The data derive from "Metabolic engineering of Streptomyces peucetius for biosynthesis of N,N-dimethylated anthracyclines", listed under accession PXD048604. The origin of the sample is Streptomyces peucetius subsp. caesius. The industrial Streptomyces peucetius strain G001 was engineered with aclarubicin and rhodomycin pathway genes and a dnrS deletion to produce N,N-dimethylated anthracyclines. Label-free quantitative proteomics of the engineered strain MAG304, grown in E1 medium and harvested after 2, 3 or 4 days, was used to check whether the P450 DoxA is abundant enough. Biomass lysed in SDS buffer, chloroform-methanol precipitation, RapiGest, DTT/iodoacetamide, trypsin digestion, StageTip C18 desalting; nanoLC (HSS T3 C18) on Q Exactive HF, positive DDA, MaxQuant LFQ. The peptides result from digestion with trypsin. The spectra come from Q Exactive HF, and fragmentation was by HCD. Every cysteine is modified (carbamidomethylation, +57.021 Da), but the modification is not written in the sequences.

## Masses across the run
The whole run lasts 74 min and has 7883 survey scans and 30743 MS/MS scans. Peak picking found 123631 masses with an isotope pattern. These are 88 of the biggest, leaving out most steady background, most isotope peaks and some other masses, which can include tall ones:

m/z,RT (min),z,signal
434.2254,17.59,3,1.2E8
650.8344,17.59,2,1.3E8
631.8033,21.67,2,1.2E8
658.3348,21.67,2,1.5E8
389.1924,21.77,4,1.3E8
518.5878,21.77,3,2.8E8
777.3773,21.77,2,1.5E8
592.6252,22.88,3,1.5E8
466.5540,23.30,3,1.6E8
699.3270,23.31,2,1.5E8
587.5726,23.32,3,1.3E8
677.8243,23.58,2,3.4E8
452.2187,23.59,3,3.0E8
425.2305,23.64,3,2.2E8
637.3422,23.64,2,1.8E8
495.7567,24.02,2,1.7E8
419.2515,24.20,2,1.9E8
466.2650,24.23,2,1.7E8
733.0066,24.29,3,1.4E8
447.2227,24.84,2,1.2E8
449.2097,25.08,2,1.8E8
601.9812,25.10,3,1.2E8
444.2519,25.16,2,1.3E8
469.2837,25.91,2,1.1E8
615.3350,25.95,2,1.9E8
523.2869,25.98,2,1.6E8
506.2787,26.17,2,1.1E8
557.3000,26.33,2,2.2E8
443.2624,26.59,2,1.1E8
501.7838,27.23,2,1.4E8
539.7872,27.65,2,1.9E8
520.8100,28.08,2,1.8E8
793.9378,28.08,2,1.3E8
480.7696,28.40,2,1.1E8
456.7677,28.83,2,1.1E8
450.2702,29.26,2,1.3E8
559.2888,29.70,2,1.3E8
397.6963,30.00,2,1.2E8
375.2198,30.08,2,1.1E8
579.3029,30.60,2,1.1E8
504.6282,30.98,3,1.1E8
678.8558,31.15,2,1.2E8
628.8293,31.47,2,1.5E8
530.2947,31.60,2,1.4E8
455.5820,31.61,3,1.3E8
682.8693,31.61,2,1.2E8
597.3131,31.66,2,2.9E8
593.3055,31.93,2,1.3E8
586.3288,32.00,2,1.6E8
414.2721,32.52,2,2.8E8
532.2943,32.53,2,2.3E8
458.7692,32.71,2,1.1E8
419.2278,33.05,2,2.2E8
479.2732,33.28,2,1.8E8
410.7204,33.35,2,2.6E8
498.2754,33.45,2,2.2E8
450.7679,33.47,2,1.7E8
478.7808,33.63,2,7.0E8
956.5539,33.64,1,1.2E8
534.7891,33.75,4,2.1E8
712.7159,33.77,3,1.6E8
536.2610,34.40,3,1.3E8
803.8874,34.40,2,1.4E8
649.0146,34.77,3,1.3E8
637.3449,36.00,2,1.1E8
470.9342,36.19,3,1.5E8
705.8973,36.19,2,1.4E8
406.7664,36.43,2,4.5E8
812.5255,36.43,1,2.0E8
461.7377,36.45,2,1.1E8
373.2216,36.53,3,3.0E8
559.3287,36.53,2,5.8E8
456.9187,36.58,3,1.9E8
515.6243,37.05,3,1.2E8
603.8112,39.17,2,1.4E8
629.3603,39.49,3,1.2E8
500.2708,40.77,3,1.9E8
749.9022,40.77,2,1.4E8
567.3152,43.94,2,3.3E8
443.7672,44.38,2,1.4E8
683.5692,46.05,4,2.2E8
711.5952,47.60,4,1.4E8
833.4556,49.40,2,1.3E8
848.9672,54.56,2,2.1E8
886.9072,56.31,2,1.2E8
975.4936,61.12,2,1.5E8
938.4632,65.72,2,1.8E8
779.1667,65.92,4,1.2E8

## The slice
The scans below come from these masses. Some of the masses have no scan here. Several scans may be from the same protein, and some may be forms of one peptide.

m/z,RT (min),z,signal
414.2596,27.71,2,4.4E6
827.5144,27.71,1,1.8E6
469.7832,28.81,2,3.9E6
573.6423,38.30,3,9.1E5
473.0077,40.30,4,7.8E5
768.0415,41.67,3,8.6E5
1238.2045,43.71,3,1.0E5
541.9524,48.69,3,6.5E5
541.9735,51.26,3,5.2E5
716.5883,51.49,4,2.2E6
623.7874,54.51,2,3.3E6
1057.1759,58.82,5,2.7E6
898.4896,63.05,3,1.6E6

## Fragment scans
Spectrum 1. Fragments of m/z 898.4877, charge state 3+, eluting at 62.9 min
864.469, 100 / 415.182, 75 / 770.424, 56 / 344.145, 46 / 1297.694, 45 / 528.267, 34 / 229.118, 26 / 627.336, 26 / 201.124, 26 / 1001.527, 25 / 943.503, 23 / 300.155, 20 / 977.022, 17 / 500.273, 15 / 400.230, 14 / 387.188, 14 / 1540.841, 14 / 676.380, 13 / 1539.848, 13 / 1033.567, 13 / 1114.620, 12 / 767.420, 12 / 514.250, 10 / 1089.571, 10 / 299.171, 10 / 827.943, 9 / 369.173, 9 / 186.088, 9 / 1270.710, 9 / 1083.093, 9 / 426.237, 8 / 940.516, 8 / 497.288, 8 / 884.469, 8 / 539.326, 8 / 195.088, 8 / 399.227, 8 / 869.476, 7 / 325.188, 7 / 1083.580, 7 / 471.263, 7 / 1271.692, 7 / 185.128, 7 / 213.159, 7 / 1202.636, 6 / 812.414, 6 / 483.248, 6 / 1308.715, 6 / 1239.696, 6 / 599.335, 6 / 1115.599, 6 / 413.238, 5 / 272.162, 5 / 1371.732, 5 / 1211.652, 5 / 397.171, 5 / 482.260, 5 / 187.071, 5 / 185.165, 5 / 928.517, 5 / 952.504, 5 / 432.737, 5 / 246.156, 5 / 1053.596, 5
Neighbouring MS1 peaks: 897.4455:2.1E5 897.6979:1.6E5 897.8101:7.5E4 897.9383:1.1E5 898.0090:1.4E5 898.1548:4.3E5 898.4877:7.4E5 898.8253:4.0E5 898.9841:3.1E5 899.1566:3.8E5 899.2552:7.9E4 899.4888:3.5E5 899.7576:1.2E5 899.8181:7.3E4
Proposed sequence: DLDAIVIGQLDPATGVIHPPAQAPAGR with an M+1 precursor - 99%
Assigned peaks:
* 864.469 = y9
* 415.182 = b4
* 770.424 = y16²⁺
* 344.145 = b3
* 528.267 = b5
* 229.118 = b2
* 627.336 = b6
* 201.124 = a2
* 1001.527 = y10
* 300.155 = int LDA
* 977.022 = y20²⁺
* 500.273 = a5
* 400.230 = y4
* 387.188 = a4
* 1540.841 = y16 13C
* 1539.848 = y16
* 1033.567 = y21²⁺
* 1114.620 = y11
* 767.420 = y8
* 299.171 = int IGQ
* 827.943 = y17²⁺
* 186.088 = int GQ
* 1270.710 = y13
* 1083.093 = y22²⁺
* 426.237 = int PATGV
* 884.469 = y18²⁺
* 399.227 = int DAIV
* 471.263 = y5
* 185.128 = int AI
* 213.159 = int IV
* 599.335 = y6
* 413.238 = int LDAI
* 1371.732 = y14
* 397.171 = b4-H2O
* 187.071 = int DA
* 185.165 = int IV-CO
* 432.737 = y9²⁺

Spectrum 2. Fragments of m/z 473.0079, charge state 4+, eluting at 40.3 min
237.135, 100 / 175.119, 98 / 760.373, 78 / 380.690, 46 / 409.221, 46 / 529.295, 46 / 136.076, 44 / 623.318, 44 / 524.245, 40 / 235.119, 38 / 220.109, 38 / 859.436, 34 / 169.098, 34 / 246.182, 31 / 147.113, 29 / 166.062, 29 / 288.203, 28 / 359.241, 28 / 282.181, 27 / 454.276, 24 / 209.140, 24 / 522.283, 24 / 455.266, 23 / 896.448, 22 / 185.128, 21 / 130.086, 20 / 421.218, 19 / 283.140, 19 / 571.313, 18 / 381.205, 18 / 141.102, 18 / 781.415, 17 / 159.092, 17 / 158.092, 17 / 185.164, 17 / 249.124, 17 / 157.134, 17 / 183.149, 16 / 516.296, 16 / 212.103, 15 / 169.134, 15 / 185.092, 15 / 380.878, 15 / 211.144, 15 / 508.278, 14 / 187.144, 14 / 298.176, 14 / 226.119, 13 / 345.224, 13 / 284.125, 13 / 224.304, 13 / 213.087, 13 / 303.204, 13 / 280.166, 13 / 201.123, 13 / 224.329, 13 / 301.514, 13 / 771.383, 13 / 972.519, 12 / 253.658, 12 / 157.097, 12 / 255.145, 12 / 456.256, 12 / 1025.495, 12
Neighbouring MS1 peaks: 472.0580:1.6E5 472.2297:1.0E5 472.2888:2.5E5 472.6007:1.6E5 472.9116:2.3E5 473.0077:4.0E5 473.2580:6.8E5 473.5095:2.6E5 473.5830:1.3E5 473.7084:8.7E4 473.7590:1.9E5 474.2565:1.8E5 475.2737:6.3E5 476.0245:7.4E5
Proposed sequence: VHPSLTGGPALVHVDAYR - 99%
From: tRNA threonylcarbamoyladenosine biosynthesis protein TsaE (tsaE, A0ABY6IA26)
Assigned peaks:
* 237.135 = b2
* 175.119 = y1
* 760.373 = y6
* 380.690 = y6²⁺
* 409.221 = y3
* 136.076 = imm(Y)
* 623.318 = y5
* 524.245 = y4
* 235.119 = int HP
* 859.436 = y7
* 169.098 = int PA
* 282.181 = int PAL
* 209.140 = a2
* 522.283 = y9²⁺
* 185.128 = int AL
* 421.218 = b4
* 283.140 = int GGPA
* 141.102 = int PA-CO
* 158.092 = y1-NH3
* 157.134 = int AL-CO
* 516.296 = b5-H2O
* 212.103 = int GGP
* 185.092 = int PS
* 380.878 = y10³⁺
* 298.176 = int PSL
* 226.119 = int GPA
* 280.166 = int PSL-H2O
* 201.123 = int SL
* 972.519 = y8
* 157.097 = int PS-CO

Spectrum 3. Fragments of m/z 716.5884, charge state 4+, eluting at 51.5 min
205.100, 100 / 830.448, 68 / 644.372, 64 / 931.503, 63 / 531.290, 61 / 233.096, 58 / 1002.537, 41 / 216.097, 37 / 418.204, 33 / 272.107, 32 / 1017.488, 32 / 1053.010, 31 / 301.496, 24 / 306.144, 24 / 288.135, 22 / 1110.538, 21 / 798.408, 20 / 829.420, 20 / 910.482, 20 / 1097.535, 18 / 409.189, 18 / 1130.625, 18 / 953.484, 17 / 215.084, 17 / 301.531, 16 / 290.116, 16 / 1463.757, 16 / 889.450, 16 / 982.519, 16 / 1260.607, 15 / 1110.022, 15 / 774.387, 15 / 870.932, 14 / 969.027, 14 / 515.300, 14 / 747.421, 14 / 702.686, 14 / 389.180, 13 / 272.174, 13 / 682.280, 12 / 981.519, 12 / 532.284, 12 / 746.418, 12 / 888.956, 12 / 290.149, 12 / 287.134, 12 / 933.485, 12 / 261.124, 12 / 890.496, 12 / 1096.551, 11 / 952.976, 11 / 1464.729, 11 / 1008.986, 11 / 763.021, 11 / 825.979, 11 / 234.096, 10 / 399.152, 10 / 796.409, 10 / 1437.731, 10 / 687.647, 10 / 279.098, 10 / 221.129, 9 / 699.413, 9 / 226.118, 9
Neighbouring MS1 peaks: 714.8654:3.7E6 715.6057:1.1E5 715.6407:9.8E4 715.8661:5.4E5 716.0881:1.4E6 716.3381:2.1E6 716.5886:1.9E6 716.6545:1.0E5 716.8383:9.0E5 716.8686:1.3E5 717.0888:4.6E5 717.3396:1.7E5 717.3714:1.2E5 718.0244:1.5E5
Proposed sequence: unassigned

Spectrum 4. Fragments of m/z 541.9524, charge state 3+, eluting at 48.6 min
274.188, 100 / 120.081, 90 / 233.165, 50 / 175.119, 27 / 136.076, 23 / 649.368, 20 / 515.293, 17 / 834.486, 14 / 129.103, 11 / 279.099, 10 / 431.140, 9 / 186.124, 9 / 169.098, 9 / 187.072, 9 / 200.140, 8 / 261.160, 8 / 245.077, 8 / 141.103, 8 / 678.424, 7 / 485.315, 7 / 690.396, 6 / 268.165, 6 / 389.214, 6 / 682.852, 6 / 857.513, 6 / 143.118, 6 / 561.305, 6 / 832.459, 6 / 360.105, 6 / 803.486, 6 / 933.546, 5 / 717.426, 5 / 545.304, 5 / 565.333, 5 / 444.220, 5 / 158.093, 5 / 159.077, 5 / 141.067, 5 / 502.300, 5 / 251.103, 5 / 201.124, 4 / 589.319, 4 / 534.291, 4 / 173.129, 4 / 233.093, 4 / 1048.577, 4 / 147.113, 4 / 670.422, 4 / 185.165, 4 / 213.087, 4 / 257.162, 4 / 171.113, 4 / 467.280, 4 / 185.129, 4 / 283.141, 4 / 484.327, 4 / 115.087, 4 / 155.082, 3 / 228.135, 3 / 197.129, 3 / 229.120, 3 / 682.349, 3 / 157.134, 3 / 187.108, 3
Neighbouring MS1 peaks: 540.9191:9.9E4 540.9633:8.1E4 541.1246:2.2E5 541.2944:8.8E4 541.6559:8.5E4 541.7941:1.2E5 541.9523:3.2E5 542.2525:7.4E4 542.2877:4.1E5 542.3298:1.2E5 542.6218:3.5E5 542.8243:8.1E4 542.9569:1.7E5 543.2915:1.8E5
Proposed sequence: no reliable match

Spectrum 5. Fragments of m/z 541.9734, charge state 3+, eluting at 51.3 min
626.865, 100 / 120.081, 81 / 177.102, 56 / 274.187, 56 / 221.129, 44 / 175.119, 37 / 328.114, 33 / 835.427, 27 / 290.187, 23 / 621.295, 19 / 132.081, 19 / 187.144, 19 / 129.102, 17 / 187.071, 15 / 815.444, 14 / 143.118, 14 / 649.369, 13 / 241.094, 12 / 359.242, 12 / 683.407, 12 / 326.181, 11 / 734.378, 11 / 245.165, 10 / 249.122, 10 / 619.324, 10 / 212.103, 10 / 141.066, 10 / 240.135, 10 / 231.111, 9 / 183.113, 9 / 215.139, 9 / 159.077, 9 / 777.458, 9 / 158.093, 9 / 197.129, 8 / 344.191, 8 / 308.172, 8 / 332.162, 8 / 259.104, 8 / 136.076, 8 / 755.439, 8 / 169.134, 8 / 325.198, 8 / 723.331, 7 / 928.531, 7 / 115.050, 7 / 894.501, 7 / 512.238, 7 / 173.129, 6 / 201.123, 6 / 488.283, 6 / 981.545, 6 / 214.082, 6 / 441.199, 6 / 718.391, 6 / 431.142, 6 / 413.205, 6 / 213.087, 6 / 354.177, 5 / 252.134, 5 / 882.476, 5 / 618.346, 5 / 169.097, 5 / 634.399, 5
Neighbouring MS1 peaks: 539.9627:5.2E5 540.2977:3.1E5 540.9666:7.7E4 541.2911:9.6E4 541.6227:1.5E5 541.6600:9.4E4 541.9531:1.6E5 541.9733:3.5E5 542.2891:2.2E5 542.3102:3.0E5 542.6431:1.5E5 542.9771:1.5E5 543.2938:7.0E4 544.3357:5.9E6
Proposed sequence: GGGSLPARLPVMELAR - 99%
Assigned peaks:
* 626.865 = y11²⁺
* 175.119 = y1
* 815.444 = y7
* 241.094 = b4-H2O
* 359.242 = y3
* 683.407 = y12²⁺
* 619.324 = y5
* 231.111 = a4
* 158.093 = y1-NH3
* 259.104 = b4
* 755.439 = y14²⁺
* 325.198 = int PAR
* 928.531 = y8
* 115.050 = b2
* 488.283 = y4
* 718.391 = y6
* 354.177 = b5-H2O
* 618.346 = y11-NH3²⁺

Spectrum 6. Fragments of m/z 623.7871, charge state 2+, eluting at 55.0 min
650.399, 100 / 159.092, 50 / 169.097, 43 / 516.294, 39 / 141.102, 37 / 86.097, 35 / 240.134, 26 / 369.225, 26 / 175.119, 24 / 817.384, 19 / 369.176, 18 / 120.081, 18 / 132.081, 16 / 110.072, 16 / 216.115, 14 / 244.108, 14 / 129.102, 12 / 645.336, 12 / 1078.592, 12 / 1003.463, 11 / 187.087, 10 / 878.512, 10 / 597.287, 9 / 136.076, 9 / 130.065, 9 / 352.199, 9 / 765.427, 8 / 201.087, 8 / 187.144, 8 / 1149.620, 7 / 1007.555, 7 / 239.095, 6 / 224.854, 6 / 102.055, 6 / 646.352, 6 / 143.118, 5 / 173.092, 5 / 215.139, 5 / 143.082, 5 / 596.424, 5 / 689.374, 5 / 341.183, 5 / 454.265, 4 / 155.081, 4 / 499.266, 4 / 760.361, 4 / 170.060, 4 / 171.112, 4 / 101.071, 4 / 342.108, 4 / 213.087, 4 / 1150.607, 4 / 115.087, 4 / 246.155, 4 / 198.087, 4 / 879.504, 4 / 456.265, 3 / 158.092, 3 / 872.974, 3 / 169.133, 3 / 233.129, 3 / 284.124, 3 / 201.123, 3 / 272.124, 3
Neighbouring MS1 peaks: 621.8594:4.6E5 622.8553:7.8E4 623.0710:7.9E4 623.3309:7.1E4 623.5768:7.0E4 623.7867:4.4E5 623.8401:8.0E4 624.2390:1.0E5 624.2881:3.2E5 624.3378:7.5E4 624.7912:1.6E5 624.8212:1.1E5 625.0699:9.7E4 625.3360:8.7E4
Proposed sequence: GWWGDEPPFR - 99%
Assigned peaks:
* 159.092 = imm(W)
* 516.294 = y4
* 175.119 = y1
* 817.384 = y7
* 120.081 = imm(F)
* 216.115 = a2
* 244.108 = b2
* 645.336 = y5
* 1003.463 = y8
* 102.055 = imm(E)
* 499.266 = y4-NH3
* 760.361 = y6
* 158.092 = y1-NH3

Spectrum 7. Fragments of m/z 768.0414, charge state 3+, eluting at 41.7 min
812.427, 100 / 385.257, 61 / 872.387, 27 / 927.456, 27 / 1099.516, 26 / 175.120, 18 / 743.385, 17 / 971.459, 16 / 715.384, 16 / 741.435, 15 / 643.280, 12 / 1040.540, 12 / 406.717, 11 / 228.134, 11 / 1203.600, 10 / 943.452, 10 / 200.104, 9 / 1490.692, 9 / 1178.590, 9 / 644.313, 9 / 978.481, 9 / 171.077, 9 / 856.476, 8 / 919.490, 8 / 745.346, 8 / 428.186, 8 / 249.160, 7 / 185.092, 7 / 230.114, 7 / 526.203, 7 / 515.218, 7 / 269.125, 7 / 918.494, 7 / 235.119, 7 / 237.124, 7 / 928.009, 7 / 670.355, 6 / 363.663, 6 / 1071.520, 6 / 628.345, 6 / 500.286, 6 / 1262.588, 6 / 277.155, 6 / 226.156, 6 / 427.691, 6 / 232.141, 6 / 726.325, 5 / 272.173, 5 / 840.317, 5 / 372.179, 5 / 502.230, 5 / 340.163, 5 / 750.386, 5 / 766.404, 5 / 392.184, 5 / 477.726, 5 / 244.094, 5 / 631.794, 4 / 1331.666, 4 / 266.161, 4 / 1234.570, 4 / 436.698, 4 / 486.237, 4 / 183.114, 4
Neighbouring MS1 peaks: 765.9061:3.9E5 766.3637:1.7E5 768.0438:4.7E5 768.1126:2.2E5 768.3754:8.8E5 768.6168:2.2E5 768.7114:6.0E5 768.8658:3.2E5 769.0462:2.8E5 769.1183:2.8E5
Proposed sequence: DRNEQTQVQYLDPSQDPLR - 99%
From: non-specific serine/threonine protein kinase (OGH68_13540, A0ABY6I5Y5)
Assigned peaks:
* 812.427 = y7
* 385.257 = y3
* 872.387 = b7
* 927.456 = y8
* 1099.516 = b9
* 175.120 = y1
* 971.459 = b8
* 715.384 = y6
* 643.280 = b5
* 1040.540 = y9
* 406.717 = y7²⁺
* 228.134 = int QV
* 1203.600 = y10
* 1490.692 = b12
* 428.186 = b7-NH3²⁺
* 249.160 = int YL-CO
* 185.092 = int PS
* 230.114 = int QT
* 515.218 = b4
* 363.663 = b6-H2O²⁺
* 1071.520 = a9
* 628.345 = y5
* 500.286 = y4
* 1262.588 = b10
* 277.155 = int YL
* 427.691 = b7-H2O²⁺
* 726.325 = b6-H2O
* 392.184 = int YLD
* 477.726 = b8-NH3²⁺
* 244.094 = int NE
* 631.794 = b10²⁺
* 1331.666 = y11
* 436.698 = b7²⁺
* 486.237 = b8²⁺

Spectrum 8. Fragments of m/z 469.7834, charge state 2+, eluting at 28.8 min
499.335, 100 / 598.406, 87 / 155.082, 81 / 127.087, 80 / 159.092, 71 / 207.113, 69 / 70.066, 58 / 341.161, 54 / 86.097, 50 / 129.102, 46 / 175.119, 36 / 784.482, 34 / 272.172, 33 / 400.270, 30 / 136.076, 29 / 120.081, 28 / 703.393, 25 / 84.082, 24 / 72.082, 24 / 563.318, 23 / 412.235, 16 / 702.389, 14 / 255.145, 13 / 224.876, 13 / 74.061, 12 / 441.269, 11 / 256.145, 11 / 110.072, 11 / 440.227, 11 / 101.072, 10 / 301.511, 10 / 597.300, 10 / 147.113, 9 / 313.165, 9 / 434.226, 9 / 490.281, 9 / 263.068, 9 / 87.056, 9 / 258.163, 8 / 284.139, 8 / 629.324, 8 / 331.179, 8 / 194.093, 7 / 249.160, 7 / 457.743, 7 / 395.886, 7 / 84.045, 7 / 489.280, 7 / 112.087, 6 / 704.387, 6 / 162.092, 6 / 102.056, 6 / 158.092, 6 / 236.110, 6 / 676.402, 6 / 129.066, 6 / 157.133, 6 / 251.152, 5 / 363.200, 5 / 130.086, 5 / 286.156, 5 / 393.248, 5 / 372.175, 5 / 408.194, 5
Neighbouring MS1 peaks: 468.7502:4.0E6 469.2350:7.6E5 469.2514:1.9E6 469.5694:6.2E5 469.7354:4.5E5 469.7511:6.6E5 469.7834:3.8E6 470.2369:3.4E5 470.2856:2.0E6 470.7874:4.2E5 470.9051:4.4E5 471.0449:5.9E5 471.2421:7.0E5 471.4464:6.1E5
Proposed sequence: GPWVVKPR - 99%
Assigned peaks:
* 499.335 = y4
* 598.406 = y5
* 155.082 = b2
* 127.087 = a2
* 159.092 = imm(W)
* 70.066 = imm(P)
* 341.161 = b3
* 175.119 = y1
* 784.482 = y6
* 272.172 = y2
* 400.270 = y3
* 84.082 = imm(K-NH3)
* 72.082 = imm(V)
* 412.235 = a4
* 255.145 = y2-NH3
* 441.269 = y7²⁺
* 256.145 = int PW-CO
* 440.227 = b4
* 313.165 = a3
* 258.163 = int WV-CO
* 284.139 = int PW
* 112.087 = imm(R-NH3)
* 158.092 = y1-NH3
* 286.156 = int WV

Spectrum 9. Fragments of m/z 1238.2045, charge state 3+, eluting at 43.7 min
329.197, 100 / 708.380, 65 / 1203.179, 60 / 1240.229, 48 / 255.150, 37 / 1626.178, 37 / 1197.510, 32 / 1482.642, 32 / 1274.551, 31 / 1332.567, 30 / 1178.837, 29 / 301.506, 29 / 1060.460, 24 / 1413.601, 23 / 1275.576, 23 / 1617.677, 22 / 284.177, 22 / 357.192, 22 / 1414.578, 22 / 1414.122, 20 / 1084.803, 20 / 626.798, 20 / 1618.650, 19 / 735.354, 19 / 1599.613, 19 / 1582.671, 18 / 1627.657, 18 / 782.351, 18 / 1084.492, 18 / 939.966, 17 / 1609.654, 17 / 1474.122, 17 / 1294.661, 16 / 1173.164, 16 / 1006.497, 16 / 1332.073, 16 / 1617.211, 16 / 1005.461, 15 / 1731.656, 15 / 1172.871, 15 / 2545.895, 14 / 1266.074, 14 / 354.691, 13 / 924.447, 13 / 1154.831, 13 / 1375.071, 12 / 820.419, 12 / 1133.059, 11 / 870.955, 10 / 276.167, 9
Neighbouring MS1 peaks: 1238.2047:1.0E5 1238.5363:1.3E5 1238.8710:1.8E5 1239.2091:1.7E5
Proposed sequence: unidentified

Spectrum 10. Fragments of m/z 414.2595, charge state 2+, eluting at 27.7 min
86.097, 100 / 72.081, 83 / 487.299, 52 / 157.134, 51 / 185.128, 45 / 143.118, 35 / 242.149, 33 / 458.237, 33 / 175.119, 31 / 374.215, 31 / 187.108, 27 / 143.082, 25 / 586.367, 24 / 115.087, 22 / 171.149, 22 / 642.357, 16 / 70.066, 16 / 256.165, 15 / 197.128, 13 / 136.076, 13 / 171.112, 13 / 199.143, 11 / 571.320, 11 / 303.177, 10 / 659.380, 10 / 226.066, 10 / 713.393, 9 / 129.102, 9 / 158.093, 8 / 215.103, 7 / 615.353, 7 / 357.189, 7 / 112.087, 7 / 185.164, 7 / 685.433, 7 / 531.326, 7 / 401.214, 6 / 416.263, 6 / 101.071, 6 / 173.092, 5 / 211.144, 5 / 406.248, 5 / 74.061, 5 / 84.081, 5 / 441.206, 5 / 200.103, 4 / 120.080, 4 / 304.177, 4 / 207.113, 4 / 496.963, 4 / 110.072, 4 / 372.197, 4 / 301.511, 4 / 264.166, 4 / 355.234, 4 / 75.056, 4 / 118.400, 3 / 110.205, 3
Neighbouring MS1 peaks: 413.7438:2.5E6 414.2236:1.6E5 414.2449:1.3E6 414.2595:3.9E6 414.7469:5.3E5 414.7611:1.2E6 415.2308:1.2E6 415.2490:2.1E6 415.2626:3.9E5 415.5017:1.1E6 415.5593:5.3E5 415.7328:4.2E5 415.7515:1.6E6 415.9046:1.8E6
Proposed sequence: AAVVLAGAR - 95%
Assigned peaks:
* 86.097 = imm(L/I)
* 72.081 = imm(V)
* 487.299 = y5
* 157.134 = int LA-CO
* 185.128 = int LA
* 143.118 = int AV-CO
* 242.149 = b3
* 175.119 = y1
* 374.215 = y4
* 143.082 = b2
* 586.367 = y6
* 115.087 = a2
* 171.149 = int VV-CO
* 171.112 = int AV
* 199.143 = int VV
* 303.177 = y3
* 158.093 = y1-NH3
* 357.189 = y4-NH3
* 112.087 = imm(R-NH3)
* 685.433 = y7
* 200.103 = int AGA

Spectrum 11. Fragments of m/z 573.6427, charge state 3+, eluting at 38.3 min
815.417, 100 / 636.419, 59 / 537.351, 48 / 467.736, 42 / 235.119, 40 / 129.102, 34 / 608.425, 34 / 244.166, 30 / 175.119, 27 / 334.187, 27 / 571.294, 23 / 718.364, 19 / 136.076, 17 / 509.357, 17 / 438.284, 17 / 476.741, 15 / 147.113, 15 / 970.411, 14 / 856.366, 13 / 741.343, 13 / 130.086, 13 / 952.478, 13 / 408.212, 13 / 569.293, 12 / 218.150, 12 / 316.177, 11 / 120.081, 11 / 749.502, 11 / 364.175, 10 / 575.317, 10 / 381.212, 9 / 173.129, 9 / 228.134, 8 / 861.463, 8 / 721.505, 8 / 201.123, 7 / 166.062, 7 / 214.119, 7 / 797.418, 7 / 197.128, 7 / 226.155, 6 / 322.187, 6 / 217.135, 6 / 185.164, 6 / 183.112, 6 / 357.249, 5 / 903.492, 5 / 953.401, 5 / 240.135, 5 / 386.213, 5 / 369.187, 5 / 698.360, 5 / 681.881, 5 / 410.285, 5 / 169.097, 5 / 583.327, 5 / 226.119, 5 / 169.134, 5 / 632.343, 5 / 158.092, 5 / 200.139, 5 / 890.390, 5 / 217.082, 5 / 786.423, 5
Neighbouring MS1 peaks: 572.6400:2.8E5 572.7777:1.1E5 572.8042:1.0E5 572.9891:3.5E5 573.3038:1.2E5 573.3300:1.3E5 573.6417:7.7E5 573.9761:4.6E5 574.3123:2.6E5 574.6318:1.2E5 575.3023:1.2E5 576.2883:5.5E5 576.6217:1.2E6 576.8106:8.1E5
Proposed sequence: RPALVVLNDGDTSYAK - 99%
Assigned peaks:
* 636.419 = b6
* 537.351 = b5
* 129.102 = y1-H2O
* 608.425 = a6
* 136.076 = imm(Y)
* 509.357 = a5
* 438.284 = b4
* 147.113 = y1
* 970.411 = y9
* 856.366 = y8
* 741.343 = y7
* 130.086 = y1-NH3
* 569.293 = y5
* 218.150 = y2
* 749.502 = b7
* 381.212 = y3
* 721.505 = a7
* 201.123 = y2-NH3
* 410.285 = a4
* 200.139 = y2-H2O

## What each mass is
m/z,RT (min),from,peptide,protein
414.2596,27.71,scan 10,AAVVLAGAR,-
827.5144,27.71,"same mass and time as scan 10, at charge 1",AAVVLAGAR,-
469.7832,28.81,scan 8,GPWVVKPR,-
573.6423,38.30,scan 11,RPALVVLNDGDTSYAK,-
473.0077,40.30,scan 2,VHPSLTGGPALVHVDAYR,tsaE
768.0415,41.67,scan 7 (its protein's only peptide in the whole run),DRNEQTQVQYLDPSQDPLR,non-specific serine/threonine protein kinase (A0ABY6I5Y5) (rests on one peptide)
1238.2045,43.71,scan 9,unassigned,-
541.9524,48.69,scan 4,unassigned,-
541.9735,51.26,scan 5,GGGSLPARLPVMELAR,-
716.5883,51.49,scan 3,unassigned,-
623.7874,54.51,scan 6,GWWGDEPPFR,-
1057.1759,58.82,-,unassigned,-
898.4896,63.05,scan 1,DLDAIVIGQLDPATGVIHPPAQAPAGR with an M+1 precursor,-